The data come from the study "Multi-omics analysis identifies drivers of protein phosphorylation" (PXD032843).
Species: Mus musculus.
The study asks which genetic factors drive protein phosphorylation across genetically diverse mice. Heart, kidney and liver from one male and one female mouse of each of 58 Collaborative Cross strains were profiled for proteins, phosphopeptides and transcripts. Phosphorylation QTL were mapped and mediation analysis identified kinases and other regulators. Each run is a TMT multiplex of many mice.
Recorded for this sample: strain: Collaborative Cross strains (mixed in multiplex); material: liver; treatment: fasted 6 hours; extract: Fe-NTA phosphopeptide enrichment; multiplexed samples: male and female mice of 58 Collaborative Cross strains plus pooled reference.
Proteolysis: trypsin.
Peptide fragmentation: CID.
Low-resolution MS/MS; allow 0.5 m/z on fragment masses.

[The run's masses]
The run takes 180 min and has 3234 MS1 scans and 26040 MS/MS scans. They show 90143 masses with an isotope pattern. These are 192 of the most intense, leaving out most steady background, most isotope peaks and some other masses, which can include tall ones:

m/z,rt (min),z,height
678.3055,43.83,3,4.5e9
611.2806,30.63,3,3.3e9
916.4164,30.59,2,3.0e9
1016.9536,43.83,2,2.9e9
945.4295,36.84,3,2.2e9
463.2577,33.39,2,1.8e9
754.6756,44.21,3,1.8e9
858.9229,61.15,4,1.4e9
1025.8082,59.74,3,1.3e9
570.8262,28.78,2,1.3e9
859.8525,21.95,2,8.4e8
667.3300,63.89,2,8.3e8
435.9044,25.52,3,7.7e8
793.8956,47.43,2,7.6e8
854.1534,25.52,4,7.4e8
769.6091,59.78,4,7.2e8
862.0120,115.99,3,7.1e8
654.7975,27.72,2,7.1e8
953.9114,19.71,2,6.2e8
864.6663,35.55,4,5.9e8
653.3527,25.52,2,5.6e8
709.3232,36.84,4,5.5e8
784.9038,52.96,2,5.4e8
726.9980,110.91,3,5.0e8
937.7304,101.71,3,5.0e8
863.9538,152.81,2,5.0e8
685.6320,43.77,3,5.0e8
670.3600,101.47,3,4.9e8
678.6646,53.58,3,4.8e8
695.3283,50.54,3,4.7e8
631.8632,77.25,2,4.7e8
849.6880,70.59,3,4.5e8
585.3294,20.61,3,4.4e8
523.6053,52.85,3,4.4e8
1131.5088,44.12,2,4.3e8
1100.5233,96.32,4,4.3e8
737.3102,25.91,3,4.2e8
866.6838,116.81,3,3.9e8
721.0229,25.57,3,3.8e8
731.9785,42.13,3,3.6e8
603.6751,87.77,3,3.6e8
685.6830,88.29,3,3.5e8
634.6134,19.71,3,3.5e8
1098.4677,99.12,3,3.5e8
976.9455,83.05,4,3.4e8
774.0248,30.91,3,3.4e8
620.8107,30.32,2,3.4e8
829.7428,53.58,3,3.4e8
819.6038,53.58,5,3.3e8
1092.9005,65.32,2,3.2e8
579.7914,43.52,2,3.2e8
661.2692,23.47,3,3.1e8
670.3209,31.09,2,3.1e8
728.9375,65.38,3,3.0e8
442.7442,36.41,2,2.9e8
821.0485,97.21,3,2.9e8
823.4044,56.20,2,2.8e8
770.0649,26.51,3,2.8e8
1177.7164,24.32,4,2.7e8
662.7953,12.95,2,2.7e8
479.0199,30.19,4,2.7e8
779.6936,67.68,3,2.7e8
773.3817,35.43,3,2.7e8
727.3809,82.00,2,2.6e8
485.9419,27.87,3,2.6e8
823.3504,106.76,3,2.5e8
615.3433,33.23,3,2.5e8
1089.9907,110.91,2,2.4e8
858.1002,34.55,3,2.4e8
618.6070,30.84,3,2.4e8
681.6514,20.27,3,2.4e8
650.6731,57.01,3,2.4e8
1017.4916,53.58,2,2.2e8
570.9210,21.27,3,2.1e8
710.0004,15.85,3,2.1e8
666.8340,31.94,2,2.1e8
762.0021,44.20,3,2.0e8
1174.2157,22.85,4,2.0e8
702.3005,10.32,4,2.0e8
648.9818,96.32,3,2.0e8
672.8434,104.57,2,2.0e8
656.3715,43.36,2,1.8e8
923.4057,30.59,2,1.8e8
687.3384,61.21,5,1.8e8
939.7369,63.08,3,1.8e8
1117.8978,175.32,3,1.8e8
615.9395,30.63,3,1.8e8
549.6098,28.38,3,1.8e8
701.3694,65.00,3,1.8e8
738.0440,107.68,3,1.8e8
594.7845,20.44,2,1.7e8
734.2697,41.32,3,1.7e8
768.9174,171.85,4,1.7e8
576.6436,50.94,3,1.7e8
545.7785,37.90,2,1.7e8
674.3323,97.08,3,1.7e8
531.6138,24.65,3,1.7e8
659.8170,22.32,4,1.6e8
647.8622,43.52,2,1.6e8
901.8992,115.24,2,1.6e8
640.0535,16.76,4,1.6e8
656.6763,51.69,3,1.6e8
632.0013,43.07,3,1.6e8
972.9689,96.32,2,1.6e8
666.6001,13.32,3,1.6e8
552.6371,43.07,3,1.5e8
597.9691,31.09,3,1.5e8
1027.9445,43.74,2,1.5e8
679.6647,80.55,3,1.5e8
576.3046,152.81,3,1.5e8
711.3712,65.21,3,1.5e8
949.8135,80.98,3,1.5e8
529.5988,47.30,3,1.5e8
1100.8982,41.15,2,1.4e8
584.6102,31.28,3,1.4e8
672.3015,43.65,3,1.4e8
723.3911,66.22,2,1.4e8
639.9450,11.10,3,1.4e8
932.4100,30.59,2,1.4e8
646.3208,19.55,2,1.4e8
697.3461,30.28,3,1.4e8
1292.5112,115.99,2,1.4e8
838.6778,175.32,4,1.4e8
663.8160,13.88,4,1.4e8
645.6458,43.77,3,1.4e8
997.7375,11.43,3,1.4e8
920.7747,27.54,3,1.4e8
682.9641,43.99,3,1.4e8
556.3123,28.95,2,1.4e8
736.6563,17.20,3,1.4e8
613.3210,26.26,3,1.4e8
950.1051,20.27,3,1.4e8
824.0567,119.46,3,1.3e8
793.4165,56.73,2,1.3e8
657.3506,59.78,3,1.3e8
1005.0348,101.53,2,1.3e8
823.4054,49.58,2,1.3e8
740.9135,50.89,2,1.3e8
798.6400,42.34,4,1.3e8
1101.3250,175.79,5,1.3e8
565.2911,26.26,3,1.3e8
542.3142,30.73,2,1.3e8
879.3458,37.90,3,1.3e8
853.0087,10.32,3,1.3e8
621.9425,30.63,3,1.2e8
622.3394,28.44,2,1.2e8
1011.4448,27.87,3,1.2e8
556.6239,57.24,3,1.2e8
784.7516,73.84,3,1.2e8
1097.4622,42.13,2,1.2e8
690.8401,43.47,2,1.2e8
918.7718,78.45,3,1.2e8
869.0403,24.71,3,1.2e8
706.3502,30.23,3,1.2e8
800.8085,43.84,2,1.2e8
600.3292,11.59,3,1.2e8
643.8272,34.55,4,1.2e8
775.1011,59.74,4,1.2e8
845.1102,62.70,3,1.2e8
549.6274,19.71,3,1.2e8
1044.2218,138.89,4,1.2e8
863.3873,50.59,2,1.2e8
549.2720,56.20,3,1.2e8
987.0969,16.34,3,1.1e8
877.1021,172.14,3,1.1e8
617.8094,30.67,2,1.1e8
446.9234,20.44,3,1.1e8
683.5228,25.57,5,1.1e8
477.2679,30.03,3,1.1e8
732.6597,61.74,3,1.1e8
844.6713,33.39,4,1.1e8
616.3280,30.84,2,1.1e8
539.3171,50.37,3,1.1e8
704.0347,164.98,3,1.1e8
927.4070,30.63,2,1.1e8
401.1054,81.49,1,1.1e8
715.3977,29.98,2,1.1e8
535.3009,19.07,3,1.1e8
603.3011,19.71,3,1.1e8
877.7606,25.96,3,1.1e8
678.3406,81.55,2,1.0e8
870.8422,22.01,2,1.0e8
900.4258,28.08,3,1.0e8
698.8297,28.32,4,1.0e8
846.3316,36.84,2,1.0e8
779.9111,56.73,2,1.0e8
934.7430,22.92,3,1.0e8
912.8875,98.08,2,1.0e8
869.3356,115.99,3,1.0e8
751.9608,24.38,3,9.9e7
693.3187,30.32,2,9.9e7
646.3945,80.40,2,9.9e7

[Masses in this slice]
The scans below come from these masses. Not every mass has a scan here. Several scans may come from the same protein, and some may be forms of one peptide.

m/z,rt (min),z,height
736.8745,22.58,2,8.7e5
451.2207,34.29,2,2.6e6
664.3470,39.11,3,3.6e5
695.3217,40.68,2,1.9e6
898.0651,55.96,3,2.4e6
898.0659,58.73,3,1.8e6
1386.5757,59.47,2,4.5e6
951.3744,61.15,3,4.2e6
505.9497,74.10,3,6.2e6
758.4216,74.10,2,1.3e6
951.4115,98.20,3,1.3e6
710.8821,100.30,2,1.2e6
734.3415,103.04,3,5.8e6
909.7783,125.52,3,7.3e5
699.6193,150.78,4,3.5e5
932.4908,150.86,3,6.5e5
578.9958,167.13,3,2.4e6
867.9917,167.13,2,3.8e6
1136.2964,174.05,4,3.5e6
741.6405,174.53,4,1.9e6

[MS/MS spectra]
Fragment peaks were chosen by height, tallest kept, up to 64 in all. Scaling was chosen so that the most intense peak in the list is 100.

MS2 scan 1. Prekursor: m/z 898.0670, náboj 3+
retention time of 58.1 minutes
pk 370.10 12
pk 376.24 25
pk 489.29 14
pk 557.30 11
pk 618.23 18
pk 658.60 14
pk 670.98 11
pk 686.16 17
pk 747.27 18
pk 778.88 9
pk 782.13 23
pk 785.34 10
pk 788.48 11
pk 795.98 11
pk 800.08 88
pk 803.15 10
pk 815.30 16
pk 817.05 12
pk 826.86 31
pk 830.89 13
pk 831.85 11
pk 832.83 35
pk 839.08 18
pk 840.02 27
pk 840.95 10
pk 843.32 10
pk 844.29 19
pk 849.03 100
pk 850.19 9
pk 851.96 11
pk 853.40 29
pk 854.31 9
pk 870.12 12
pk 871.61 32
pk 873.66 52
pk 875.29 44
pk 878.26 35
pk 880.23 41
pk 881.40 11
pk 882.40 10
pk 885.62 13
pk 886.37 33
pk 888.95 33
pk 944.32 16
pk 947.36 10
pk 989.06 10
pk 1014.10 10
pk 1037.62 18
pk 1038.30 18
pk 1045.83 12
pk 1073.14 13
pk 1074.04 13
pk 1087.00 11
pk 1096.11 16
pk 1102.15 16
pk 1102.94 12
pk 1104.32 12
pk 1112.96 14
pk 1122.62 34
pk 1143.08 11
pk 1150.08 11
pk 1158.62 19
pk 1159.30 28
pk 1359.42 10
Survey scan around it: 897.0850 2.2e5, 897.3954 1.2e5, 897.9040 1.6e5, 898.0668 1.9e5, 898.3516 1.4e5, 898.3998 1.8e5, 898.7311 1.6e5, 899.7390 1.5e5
Rank 1: [+229.1629]-AES[+79.9663]SDSGAESEEEEAQEELK[+229.1629] (about even) or [+229.1629]-AESS[+79.9663]DSGAESEEEEAQEELK[+229.1629] (about even) or [+229.1629]-AESSDS[+79.9663]GAESEEEEAQEELK[+229.1629] (less likely)
Ions assigned, assuming the first: 376.24 is y1, 489.29 is y2, 618.23 is y3, 747.27 is y4, 800.08 is b13-H2O++, 840.02 is y12++, 873.66 is b14++, 875.29 is y5 or y13++, 886.37 is b6, 947.36 is y15++, 989.06 is b17-H3PO4++, 1014.10 is b8, 1037.62 is b17++, 1102.15 is b18++, 1159.30 is b19++, 1359.42 is b11

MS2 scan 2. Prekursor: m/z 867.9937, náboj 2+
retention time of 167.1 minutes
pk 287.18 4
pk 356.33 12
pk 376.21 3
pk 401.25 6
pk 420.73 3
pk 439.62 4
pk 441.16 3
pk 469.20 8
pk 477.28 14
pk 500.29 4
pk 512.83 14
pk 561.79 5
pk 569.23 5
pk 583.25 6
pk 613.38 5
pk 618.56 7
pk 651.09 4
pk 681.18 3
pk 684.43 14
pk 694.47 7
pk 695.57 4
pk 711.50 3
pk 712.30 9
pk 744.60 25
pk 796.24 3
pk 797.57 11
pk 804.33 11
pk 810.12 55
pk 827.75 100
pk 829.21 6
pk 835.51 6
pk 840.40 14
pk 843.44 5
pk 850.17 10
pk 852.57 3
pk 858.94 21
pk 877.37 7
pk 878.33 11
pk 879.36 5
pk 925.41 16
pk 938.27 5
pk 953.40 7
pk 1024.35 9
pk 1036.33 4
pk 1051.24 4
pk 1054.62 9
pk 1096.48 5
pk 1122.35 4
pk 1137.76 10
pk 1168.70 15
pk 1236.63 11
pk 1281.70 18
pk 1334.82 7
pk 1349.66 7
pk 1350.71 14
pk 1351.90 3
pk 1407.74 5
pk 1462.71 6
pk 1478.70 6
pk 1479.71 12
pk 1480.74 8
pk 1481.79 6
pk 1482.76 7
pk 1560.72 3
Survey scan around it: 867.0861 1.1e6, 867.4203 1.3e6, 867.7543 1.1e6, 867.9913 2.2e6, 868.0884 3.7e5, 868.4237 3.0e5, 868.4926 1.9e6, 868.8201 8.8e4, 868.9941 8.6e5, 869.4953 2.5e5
Rank 1: [+229.1629]-GS[+79.9663]LNEQIALVLIR (almost certain)
Ions assigned: 287.18 is b1, 401.25 is y3, 469.20 is b3-H3PO4, 500.29 is y4, 583.25 is b4-H3PO4, 613.38 is y5, 681.18 is b4, 684.43 is y6, 712.30 is b5-H3PO4, 797.57 is y7, 810.12 is b5, 840.40 is b6-H3PO4, 858.94 is parent-H2O++, 925.41 is y8, 938.27 is b6, 953.40 is b7-H3PO4, 1054.62 is y9, 1168.70 is y10, 1236.63 is b10-H3PO4, 1281.70 is y11, 1349.66 is b11-H3PO4, 1350.71 is y12-H3PO4, 1351.90 is y12-H3PO4 isotope, 1462.71 is b12-H3PO4, 1560.72 is b12

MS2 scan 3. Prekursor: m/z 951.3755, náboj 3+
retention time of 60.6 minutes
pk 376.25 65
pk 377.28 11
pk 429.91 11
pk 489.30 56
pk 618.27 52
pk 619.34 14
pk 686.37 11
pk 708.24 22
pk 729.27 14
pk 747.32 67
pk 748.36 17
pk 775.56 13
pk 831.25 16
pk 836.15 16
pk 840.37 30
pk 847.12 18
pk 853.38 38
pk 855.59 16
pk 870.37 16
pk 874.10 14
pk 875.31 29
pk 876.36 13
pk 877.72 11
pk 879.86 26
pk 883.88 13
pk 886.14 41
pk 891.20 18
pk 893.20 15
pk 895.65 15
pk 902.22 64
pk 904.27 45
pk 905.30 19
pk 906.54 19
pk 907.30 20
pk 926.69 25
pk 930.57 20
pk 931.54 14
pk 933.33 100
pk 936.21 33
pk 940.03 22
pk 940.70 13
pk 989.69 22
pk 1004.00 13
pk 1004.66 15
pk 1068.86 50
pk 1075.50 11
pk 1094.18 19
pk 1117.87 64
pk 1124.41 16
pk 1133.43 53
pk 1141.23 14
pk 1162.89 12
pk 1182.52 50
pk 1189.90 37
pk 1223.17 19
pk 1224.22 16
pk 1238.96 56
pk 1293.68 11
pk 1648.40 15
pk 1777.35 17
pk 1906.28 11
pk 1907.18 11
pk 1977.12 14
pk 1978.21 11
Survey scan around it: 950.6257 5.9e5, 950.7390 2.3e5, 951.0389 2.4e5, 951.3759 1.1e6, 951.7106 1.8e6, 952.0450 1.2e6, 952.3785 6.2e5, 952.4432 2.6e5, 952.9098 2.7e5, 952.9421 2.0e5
Rank 1: [+229.1629]-AESS[+79.9663]DS[+79.9663]GAES[+79.9663]EEEEAQEELK[+229.1629] (less likely) or [+229.1629]-AES[+79.9663]SDS[+79.9663]GAES[+79.9663]EEEEAQEELK[+229.1629] (less likely) or [+229.1629]-AES[+79.9663]S[+79.9663]DSGAES[+79.9663]EEEEAQEELK[+229.1629] (less likely)
Ions assigned, assuming the first: 376.25 is y1, 377.28 is y1 isotope, 489.30 is y2, 618.27 is y3, 619.34 is y3 isotope, 729.27 is y4-H2O, 747.32 is y4, 748.36 is y4 isotope, 775.56 is b12-H3PO4++, 840.37 is b13-H3PO4++, 875.31 is y5, 876.36 is y5 isotope, 879.86 is y12++, 940.70 is b15-H3PO4++, 989.69 is b15++, 1068.86 is b17-H3PO4++, 1075.50 is y7, 1094.18 is b8, 1117.87 is b17++, 1133.43 is b18-H3PO4++, 1162.89 is y18-H3PO4++, 1182.52 is b18++, 1189.90 is b19-H3PO4++, 1223.17 is b9, 1224.22 is b9 isotope, 1238.96 is b19++, 1648.40 is b12, 1777.35 is b13

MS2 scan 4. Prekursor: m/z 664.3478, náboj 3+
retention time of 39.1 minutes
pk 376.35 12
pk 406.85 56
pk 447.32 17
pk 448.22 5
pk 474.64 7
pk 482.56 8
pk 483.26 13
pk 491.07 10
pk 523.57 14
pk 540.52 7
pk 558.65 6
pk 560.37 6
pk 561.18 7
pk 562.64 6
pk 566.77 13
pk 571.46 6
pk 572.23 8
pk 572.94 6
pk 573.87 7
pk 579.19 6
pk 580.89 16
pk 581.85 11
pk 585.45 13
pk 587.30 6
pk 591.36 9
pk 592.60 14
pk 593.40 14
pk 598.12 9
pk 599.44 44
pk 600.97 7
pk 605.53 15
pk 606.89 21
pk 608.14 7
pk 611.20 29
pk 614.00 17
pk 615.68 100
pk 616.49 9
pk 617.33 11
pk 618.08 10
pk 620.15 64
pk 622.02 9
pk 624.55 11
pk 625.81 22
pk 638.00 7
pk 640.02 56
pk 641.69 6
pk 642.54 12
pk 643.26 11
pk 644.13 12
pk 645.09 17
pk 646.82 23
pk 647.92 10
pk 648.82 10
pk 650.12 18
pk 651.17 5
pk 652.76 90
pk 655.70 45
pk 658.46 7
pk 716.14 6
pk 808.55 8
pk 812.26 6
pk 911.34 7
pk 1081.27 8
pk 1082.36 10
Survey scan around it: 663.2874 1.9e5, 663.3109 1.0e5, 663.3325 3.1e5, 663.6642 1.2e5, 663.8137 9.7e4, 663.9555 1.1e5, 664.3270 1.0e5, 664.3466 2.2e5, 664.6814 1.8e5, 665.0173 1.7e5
Rank 1: [+229.1629]-EPPVGTTST[+79.9663]PPQNK[+229.1629] (about even) or [+229.1629]-EPPVGTTS[+79.9663]TPPQNK[+229.1629] (less likely) or [+229.1629]-EPPVGTT[+79.9663]STPPQNK[+229.1629] (less likely) or [+229.1629]-EPPVGT[+79.9663]TSTPPQNK[+229.1629] (less likely)
Ions assigned, assuming the first: 376.35 is y1, 406.85 is y5++, 447.32 is b7-H2O++, 591.36 is y8++, 641.69 is y9++, 658.46 is parent-H2O+++, 911.34 is b7

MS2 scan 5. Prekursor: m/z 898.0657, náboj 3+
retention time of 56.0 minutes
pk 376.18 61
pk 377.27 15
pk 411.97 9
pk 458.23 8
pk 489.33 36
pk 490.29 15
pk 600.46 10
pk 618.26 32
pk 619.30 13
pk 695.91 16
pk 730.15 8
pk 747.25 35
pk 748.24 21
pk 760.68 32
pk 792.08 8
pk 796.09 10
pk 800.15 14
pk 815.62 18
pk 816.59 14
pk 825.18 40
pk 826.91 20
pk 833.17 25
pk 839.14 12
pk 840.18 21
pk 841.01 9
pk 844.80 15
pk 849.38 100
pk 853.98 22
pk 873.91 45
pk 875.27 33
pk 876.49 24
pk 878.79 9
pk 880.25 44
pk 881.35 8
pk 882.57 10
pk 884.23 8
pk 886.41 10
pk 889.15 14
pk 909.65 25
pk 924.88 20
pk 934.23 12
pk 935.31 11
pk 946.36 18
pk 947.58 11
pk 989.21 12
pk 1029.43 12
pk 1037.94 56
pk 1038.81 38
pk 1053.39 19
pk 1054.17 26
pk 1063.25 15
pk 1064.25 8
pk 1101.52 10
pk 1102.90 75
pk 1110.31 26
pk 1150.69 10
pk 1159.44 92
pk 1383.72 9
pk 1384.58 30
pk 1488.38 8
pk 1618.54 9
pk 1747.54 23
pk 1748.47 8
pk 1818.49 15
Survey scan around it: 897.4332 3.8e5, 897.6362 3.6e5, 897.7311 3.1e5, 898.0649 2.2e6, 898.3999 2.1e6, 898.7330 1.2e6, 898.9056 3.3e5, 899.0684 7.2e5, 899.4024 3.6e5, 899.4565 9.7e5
Rank 1: [+229.1629]-AESSDSGAES[+79.9663]EEEEAQEELK[+229.1629] (less likely) or [+229.1629]-AES[+79.9663]SDSGAESEEEEAQEELK[+229.1629] (less likely) or [+229.1629]-AESS[+79.9663]DSGAESEEEEAQEELK[+229.1629] (less likely) or [+229.1629]-AESSDS[+79.9663]GAESEEEEAQEELK[+229.1629] (less likely)
Ions assigned, assuming the first: 376.18 is y1, 377.27 is y1 isotope, 411.97 is b2-H2O, 489.33 is y2, 490.29 is y2 isotope, 618.26 is y3, 619.30 is y3 isotope, 695.91 is b12-H3PO4++, 747.25 is y4, 748.24 is y4 isotope, 760.68 is b13-H3PO4++, 800.15 is b13-H2O++, 815.62 is y11++, 825.18 is b14-H3PO4++, 873.91 is b14++, 875.27 is y5, 880.25 is y12++, 909.65 is b15++, 934.23 is b8, 946.36 is y6, 989.21 is b17-H3PO4++, 1037.94 is b17++, 1053.39 is b18-H3PO4++, 1063.25 is b9, 1064.25 is b9 isotope, 1102.90 is b18++, 1110.31 is b19-H3PO4++, 1159.44 is b19++, 1488.38 is b12

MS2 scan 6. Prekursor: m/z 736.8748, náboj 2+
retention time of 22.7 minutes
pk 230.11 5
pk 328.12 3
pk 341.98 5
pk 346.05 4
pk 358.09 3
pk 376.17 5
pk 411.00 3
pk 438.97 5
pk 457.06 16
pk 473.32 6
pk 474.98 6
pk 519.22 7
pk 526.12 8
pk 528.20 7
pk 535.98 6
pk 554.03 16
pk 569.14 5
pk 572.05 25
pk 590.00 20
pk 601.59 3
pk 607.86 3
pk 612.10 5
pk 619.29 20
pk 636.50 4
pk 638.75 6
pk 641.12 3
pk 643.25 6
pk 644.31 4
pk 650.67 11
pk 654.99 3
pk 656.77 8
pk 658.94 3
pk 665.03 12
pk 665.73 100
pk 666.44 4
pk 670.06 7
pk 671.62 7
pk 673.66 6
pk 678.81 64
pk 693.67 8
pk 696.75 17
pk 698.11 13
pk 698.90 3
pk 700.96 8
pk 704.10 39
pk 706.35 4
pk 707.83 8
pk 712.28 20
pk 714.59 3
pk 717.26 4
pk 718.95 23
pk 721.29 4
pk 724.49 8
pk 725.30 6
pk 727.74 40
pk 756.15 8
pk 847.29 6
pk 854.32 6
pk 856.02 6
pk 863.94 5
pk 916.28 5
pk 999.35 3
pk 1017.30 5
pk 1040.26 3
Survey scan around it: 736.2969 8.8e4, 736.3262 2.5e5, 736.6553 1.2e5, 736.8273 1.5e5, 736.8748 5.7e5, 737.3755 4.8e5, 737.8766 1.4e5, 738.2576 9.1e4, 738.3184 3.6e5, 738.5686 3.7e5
Rank 1: [+229.1629]-QTS[+79.9663]LDNEK[+229.1629] (about even) or [+229.1629]-QT[+79.9663]SLDNEK[+229.1629] (about even)
Ions assigned, assuming the first: 376.17 is y1, 528.20 is b3-H3PO4, 619.29 is y3, 721.29 is b4-H2O, 727.74 is parent-H2O++, 854.32 is b5, 999.35 is b7-H3PO4

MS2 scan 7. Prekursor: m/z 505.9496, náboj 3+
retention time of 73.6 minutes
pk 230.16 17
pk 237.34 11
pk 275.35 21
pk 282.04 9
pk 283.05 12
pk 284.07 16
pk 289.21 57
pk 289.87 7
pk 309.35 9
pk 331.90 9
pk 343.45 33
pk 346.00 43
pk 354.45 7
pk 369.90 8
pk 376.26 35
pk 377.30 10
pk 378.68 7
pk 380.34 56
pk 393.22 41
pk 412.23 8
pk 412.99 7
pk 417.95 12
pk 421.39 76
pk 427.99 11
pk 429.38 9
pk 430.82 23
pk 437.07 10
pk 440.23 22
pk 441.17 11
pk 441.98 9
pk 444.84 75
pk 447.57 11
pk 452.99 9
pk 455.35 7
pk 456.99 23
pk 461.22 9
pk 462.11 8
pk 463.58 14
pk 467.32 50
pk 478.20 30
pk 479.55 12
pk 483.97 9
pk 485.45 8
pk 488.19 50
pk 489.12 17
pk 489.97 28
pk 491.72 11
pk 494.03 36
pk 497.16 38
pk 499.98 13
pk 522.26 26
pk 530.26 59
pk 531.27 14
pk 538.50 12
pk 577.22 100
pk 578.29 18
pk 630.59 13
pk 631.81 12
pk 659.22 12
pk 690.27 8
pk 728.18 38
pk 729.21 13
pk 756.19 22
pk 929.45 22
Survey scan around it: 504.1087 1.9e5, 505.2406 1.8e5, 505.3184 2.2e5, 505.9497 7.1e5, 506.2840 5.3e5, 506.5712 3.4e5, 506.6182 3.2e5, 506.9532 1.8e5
Rank 1: [+229.1629]-IPHLS[+79.9663]EGPK[+229.1629] (almost certain)
Ions assigned: 237.34 is y2++, 289.21 is b3++, 346.00 is b4++, 376.26 is y1, 377.30 is y1 isotope, 380.34 is b5-H3PO4++, 412.23 is a2, 421.39 is y6-H3PO4++, 429.38 is b5++, 440.23 is b2, 444.84 is b6-H3PO4++, 455.35 is y2-H2O, 494.03 is b6++, 499.98 is parent-H2O+++, 522.26 is b7++ or b8-H3PO4++, 530.26 is y3, 531.27 is y3 isotope, 577.22 is b3, 578.29 is b3 isotope, 690.27 is b4

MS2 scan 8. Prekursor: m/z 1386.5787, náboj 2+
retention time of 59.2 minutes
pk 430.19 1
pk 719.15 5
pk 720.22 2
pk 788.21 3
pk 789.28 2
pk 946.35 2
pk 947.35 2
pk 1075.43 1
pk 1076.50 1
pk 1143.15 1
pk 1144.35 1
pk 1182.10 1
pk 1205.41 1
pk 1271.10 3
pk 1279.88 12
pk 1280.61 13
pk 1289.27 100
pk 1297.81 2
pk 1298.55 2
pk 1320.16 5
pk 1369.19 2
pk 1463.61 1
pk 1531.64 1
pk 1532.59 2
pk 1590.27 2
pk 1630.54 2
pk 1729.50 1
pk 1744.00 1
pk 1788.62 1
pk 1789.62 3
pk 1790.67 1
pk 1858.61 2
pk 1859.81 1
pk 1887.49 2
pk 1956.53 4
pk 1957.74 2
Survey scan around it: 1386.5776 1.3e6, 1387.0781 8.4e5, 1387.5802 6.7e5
Rank 1: [+229.1629]-AESSDS[+79.9663]GAES[+79.9663]EEEEAQEELK[+229.1629] (more likely than not) or [+229.1629]-AES[+79.9663]SDSGAES[+79.9663]EEEEAQEELK[+229.1629] (less likely) or [+229.1629]-AESS[+79.9663]DSGAES[+79.9663]EEEEAQEELK[+229.1629] (less likely)
Ions assigned, assuming the first: 719.15 is b5, 720.22 is b5 isotope, 788.21 is b6-H3PO4, 789.28 is b6-H3PO4 isotope, 946.35 is y6, 947.35 is y6 isotope, 1531.64 is y11-H3PO4

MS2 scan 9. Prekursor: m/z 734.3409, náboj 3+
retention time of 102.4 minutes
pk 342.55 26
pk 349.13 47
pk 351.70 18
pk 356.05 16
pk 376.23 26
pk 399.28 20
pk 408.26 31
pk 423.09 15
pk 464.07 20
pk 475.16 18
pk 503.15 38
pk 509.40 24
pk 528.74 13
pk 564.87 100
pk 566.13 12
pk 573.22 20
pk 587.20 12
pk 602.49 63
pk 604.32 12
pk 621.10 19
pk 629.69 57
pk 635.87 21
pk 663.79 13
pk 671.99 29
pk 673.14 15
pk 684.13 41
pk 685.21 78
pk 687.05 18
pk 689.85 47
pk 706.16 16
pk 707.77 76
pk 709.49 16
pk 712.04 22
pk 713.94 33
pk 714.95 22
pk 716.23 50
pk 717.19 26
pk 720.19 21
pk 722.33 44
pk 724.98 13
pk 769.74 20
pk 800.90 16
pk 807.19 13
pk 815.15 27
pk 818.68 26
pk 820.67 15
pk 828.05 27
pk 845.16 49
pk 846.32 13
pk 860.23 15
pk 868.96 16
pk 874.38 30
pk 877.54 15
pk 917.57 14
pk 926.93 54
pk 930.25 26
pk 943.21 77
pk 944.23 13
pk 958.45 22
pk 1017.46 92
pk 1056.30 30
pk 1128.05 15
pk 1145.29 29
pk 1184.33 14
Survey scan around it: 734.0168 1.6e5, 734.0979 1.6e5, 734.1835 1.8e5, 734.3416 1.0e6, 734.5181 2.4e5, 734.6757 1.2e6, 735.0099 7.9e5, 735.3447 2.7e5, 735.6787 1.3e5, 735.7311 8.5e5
Rank 1: [+229.1629]-GS[+79.9663]FVQDIQSDIHTDSSR (almost certain)
Ions assigned: 349.13 is y3, 351.70 is y6++, 356.05 is b2-H3PO4, 408.26 is y7++, 464.07 is y4, 503.15 is b3-H3PO4, 509.40 is y9++, 564.87 is y5, 573.22 is y10++ or a3, 587.20 is b9-H3PO4++, 629.69 is y11++, 687.05 is y12++, 769.74 is b12-H3PO4++, 800.90 is y14++, 815.15 is y7, 818.68 is b12++, 828.05 is b5, 845.16 is b6-H3PO4, 846.32 is b6-H3PO4 isotope, 860.23 is b13-H2O++, 874.38 is y15++, 926.93 is b14++, 930.25 is y8, 943.21 is b6, 944.23 is b6 isotope, 1017.46 is y9, 1056.30 is b7, 1145.29 is y10, 1184.33 is b8

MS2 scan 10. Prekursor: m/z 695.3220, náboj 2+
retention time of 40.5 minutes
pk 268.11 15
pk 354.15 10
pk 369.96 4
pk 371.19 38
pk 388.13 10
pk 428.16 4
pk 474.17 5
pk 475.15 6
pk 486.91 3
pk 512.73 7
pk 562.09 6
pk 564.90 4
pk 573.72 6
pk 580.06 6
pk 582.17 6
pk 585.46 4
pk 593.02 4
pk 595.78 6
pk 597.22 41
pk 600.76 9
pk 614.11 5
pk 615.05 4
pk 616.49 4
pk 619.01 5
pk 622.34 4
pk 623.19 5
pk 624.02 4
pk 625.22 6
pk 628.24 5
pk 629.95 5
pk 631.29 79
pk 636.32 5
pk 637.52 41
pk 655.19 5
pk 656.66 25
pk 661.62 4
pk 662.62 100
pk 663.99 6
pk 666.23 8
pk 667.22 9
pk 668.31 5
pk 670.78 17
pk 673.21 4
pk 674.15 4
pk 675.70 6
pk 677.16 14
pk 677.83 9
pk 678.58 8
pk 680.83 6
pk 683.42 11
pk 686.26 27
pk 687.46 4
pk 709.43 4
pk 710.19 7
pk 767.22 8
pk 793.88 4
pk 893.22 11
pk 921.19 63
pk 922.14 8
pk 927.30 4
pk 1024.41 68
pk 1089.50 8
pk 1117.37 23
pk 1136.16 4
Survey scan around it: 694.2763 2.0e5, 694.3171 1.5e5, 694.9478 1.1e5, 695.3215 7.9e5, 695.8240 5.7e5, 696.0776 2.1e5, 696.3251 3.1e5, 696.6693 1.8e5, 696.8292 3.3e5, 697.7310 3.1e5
Rank 1: [+42.0106]-S[+79.9663]RPC[+57.0215]GLPEPVR (highly likely)
Ions assigned: 268.11 is b2-H3PO4, 354.15 is y3-NH3, 371.19 is y3, 512.73 is y9++, 582.17 is b5-H3PO4, 597.22 is y5, 623.19 is b4, 686.26 is parent-H2O++, 710.19 is y6, 767.22 is y7, 921.19 is b8-H3PO4, 922.14 is b8-H3PO4 isotope, 927.30 is y8, 1024.41 is y9, 1117.37 is b10-H3PO4

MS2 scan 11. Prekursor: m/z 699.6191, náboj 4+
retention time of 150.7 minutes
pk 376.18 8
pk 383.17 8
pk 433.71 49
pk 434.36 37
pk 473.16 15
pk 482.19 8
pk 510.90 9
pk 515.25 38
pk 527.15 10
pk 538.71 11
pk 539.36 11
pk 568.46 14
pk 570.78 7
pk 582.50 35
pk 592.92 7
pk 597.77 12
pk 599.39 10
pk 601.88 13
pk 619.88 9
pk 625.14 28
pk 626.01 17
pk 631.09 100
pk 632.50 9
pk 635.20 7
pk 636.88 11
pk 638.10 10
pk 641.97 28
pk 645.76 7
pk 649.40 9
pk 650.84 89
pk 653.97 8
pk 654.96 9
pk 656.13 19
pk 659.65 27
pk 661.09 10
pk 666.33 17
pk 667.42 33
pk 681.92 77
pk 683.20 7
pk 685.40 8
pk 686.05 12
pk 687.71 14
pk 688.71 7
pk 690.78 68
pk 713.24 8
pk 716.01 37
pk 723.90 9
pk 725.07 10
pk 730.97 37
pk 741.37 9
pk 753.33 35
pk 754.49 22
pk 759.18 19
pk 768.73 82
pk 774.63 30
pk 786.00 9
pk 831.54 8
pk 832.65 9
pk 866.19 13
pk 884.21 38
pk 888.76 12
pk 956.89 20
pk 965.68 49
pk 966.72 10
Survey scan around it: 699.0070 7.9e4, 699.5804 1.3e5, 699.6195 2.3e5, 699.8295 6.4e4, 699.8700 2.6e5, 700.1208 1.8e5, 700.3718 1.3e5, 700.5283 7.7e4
Rank 1: [+229.1629]-APEPEPGLDLSLSPSPLPES[+79.9663]PK[+229.1629] (almost certain)
Ions assigned: 376.18 is y1, 433.71 is y5++, 473.16 is y2, 527.15 is b3, 631.09 is y9++, 681.92 is y11-H3PO4++, 716.01 is b12-H2O++, 725.07 is b12++, 730.97 is y11++, 753.33 is b5, 754.49 is b5 isotope, 768.73 is b13++, 774.63 is y12++, 888.76 is y14++, 965.68 is b17++

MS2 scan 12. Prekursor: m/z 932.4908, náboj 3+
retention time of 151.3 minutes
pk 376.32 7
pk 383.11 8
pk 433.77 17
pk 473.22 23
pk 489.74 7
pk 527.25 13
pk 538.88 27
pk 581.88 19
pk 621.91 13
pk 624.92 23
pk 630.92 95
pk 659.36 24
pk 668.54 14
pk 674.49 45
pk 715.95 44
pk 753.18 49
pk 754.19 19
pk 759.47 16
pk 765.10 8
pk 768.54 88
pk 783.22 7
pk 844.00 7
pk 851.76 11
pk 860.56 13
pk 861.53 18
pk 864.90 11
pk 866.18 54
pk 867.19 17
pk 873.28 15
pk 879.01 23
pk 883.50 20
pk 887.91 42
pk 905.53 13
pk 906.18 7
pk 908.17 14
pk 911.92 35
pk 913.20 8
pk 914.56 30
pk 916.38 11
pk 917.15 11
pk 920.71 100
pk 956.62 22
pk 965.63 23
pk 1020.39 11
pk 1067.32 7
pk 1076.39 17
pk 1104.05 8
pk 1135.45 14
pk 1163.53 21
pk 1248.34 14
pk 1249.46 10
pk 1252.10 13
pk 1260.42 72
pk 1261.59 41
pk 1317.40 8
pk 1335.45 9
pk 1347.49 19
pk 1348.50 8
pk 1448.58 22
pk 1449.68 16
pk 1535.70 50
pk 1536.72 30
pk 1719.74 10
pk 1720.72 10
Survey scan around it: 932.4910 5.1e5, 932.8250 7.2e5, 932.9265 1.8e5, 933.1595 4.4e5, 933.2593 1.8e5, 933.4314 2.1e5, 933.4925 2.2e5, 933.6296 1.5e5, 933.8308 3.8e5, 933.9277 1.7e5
Same neutral mass as scan 11, at another charge. The peaks in common include that scan's b3, b5, b13++, b17++, y1, y2, y5++ and y9++.
Rank 1: [+229.1629]-APEPEPGLDLSLSPSPLPES[+79.9663]PK[+229.1629] (almost certain)
Ions assigned: 376.32 is y1, 433.77 is y5++, 473.22 is y2, 489.74 is y7-H3PO4++, 527.25 is b3, 538.88 is y7++, 630.92 is y9++, 659.36 is b11-H2O++, 668.54 is b11++, 674.49 is y10++, 715.95 is b12-H2O++, 753.18 is b5, 754.19 is b5 isotope, 759.47 is b13-H2O++, 768.54 is b13++, 860.56 is b15++, 866.18 is y5, 867.19 is y5 isotope, 956.62 is b17-H2O++, 965.63 is b17++, 1020.39 is b8, 1076.39 is y7, 1135.45 is b9, 1163.53 is y8, 1248.34 is y21++ or b10, 1260.42 is y9, 1261.59 is y9 isotope, 1335.45 is b11, 1347.49 is y10, 1348.50 is y10 isotope, 1448.58 is b12, 1449.68 is b12 isotope, 1535.70 is b13, 1536.72 is b13 isotope, 1719.74 is b15, 1720.72 is b15 isotope

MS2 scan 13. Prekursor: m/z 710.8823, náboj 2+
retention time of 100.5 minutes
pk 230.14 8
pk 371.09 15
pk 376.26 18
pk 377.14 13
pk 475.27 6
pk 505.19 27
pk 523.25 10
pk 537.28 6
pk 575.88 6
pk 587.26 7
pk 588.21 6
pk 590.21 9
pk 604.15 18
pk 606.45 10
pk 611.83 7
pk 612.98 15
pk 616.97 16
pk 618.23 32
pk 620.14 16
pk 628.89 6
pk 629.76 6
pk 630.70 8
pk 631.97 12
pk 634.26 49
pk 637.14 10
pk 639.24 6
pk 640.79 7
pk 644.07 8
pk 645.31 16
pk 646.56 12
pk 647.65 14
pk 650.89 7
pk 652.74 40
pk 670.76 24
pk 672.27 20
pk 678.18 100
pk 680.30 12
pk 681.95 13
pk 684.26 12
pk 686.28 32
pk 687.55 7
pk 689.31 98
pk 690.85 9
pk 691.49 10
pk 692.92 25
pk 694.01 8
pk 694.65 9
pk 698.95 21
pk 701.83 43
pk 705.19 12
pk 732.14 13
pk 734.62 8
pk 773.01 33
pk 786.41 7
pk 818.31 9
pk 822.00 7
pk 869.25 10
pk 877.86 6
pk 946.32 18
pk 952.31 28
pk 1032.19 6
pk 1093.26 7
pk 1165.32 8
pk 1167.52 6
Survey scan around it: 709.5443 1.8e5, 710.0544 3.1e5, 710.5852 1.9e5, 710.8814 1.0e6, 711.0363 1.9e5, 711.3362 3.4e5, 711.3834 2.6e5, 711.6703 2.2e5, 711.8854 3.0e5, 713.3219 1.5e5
Rank 1: [+229.1629]-FQLAPPS[+79.9663]PVR (almost certain)
Ions assigned: 371.09 is y3, 377.14 is b1, 505.19 is b2, 537.28 is y5-H3PO4, 590.21 is a3, 618.23 is b3, 634.26 is y6-H3PO4, 672.27 is b4-NH3, 689.31 is b4, 701.83 is parent-H2O++, 732.14 is y6, 786.41 is b5, 818.31 is y8-H3PO4

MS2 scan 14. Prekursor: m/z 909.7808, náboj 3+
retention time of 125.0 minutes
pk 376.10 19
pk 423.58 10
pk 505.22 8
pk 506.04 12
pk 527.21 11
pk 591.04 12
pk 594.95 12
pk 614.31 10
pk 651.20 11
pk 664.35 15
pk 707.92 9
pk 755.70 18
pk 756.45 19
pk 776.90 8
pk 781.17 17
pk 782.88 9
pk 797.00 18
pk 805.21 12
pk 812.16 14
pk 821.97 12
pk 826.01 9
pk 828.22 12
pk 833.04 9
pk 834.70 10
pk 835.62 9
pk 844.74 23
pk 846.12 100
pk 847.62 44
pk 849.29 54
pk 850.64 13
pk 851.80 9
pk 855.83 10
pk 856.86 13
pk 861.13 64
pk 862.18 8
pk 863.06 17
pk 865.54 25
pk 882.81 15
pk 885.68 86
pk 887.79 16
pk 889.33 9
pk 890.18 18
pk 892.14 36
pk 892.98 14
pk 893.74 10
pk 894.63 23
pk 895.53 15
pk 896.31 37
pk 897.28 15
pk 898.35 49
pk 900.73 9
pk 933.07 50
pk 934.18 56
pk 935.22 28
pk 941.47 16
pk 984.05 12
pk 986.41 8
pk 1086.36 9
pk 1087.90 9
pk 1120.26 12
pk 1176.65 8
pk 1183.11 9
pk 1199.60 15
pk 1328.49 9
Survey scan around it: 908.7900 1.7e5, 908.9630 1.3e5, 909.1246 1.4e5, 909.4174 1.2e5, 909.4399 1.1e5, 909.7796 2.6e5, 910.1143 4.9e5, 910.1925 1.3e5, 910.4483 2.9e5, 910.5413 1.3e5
Rank 1: [+229.1629]-LLASPDASTLENS[+79.9663]WSPDEEK[+229.1629] (more likely than not) or [+229.1629]-LLASPDAS[+79.9663]TLENSWSPDEEK[+229.1629] (less likely) or [+229.1629]-LLASPDASTLENSWS[+79.9663]PDEEK[+229.1629] (less likely) or [+229.1629]-LLASPDAST[+79.9663]LENSWSPDEEK[+229.1629] (less likely)
Ions assigned, assuming the first: 376.10 is y1, 505.22 is y2, 527.21 is b3, 614.31 is b4, 664.35 is b11++, 755.70 is b13-H3PO4++, 821.97 is y11++, 828.22 is y5-H2O, 846.12 is y5, 849.29 is b14-H3PO4++, 892.14 is b15-H3PO4++, 898.35 is b14++, 933.07 is y6, 941.47 is b15++, 1176.65 is b19++

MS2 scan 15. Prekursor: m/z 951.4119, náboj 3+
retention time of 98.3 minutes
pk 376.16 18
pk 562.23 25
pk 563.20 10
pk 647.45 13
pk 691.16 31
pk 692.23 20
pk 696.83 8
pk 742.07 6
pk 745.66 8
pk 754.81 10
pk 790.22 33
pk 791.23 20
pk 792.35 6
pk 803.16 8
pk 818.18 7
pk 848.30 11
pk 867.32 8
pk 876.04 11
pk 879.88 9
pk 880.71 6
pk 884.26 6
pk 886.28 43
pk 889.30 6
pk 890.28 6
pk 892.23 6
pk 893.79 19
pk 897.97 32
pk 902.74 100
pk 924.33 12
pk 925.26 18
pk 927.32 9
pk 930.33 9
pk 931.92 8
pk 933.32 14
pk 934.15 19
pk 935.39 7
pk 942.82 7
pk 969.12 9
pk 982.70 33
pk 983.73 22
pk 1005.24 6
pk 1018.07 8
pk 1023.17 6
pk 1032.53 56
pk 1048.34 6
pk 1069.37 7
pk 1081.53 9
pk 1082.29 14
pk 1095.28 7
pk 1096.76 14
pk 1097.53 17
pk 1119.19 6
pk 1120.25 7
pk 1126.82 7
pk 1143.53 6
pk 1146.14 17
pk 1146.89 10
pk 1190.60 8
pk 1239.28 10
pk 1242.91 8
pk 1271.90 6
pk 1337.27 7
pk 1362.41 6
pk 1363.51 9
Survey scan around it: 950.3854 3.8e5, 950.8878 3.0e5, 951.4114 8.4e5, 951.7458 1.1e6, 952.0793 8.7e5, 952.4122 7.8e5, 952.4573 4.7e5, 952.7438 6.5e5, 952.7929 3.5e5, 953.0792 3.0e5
Rank 1: [+229.1629]-LM[+15.9949]HDAS[+79.9663]DS[+79.9663]EVDQDDVVEWK[+229.1629] (almost certain)
Ions assigned: 376.16 is y1, 562.23 is y2, 563.20 is y2 isotope, 647.45 is b9-H3PO4++, 691.16 is y3, 696.83 is b10-H3PO4++, 742.07 is b4, 745.66 is b10++, 790.22 is y4, 791.23 is y4 isotope, 803.16 is b11++, 818.18 is b12-H3PO4++, 867.32 is b12++, 876.04 is b13-H3PO4++, 879.88 is y12++, 889.30 is y5, 925.26 is b13++, 933.32 is b14-H3PO4++, 982.70 is b14++ or b15-H3PO4++, 1032.53 is b16-H3PO4++, 1081.53 is b16++, 1095.28 is b7, 1096.76 is b17-H3PO4++, 1146.14 is b17++, 1239.28 is b18++, 1362.41 is y9

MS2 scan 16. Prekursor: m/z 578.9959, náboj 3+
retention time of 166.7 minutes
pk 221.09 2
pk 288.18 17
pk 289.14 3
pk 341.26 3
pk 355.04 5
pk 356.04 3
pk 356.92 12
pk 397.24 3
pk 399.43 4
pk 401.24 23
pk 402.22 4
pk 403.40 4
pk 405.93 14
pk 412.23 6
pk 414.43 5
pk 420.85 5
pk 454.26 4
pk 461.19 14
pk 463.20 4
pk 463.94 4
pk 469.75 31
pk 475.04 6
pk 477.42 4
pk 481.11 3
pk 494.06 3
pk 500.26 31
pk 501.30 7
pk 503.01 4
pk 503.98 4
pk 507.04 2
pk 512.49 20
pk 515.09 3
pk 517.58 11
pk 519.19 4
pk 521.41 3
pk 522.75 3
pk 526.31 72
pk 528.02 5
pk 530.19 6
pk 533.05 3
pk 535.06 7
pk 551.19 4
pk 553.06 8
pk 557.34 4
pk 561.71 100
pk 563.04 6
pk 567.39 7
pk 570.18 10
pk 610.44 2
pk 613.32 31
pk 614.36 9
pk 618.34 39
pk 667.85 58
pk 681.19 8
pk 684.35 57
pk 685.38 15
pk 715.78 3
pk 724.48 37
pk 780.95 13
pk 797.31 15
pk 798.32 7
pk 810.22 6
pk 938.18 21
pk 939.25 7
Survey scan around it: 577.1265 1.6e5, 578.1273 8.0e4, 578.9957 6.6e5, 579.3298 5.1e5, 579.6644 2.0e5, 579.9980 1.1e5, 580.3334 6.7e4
Same neutral mass as scan 2, at another charge and at about the same time. Recurring here: that scan's b4, b5, b6, y3, y4, y5, y6 and y7.
Rank 1: [+229.1629]-GS[+79.9663]LNEQIALVLIR (almost certain)
Ions assigned: 288.18 is y2, 401.24 is y3, 402.22 is y3 isotope, 463.20 is y8++, 469.75 is b6++, 500.26 is y4, 501.30 is y4 isotope, 512.49 is b8-H3PO4++, 526.31 is b7++, 561.71 is b8++, 613.32 is y5, 614.36 is y5 isotope, 618.34 is b9++, 667.85 is b10++, 681.19 is b4, 684.35 is y6, 685.38 is y6 isotope, 724.48 is b11++, 780.95 is b12++, 797.31 is y7, 798.32 is y7 isotope, 810.22 is b5, 938.18 is b6, 939.25 is b6 isotope

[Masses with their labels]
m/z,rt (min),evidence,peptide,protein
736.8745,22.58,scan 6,[+229.1629]-QTS[+79.9663]LDNEK[+229.1629] (site uncertain),Bicd2
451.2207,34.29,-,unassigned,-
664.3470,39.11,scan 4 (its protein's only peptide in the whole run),[+229.1629]-EPPVGTTST[+79.9663]PPQNK[+229.1629] (site uncertain),Zbtb33 (rests on one peptide)
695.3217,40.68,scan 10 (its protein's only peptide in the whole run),[+42.0106]-S[+79.9663]RPC[+57.0215]GLPEPVR,Nudt7 (rests on one peptide)
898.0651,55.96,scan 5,[+229.1629]-AESSDSGAES[+79.9663]EEEEAQEELK[+229.1629] (site uncertain),Acbd5
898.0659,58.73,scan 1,[+229.1629]-AES[+79.9663]SDSGAESEEEEAQEELK[+229.1629] (site uncertain),Acbd5
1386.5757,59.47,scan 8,[+229.1629]-AESSDS[+79.9663]GAES[+79.9663]EEEEAQEELK[+229.1629] (site uncertain),Acbd5
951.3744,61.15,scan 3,[+229.1629]-AESS[+79.9663]DS[+79.9663]GAES[+79.9663]EEEEAQEELK[+229.1629] (site uncertain),Acbd5
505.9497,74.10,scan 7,[+229.1629]-IPHLS[+79.9663]EGPK[+229.1629],Acbd5
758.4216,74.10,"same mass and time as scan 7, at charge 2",[+229.1629]-IPHLS[+79.9663]EGPK[+229.1629],Acbd5
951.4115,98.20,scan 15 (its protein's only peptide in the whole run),[+229.1629]-LM[+15.9949]HDAS[+79.9663]DS[+79.9663]EVDQDDVVEWK[+229.1629],Adnp (rests on one peptide)
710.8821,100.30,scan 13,[+229.1629]-FQLAPPS[+79.9663]PVR,Ppp1r35
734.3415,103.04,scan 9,[+229.1629]-GS[+79.9663]FVQDIQSDIHTDSSR,Acbd5
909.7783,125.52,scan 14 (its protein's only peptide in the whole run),[+229.1629]-LLASPDASTLENS[+79.9663]WSPDEEK[+229.1629] (site uncertain),Tcirg1 (rests on one peptide)
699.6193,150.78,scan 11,[+229.1629]-APEPEPGLDLSLSPSPLPES[+79.9663]PK[+229.1629],Ppp1r35
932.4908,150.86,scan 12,[+229.1629]-APEPEPGLDLSLSPSPLPES[+79.9663]PK[+229.1629],Ppp1r35
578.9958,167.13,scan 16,[+229.1629]-GS[+79.9663]LNEQIALVLIR,Acbd5
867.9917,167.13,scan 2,[+229.1629]-GS[+79.9663]LNEQIALVLIR,Acbd5
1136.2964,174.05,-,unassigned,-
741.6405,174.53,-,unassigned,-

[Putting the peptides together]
- Scans 1, 2, 3, 5, 7, 8, 9 and 16: 4 peptides of Acyl-CoA-binding domain-containing protein 5 (Acbd5, Q5XG73). These scans cover residues 182-201, 232-248, 391-399 and 420-432 of its 508 residues.
- Scans 11, 12 and 13: 2 peptides of Protein phosphatase 1 regulatory subunit 35 (Ppp1r35, Q9D8C8). These scans cover residues 34-55 and 79-88 of its 260 residues.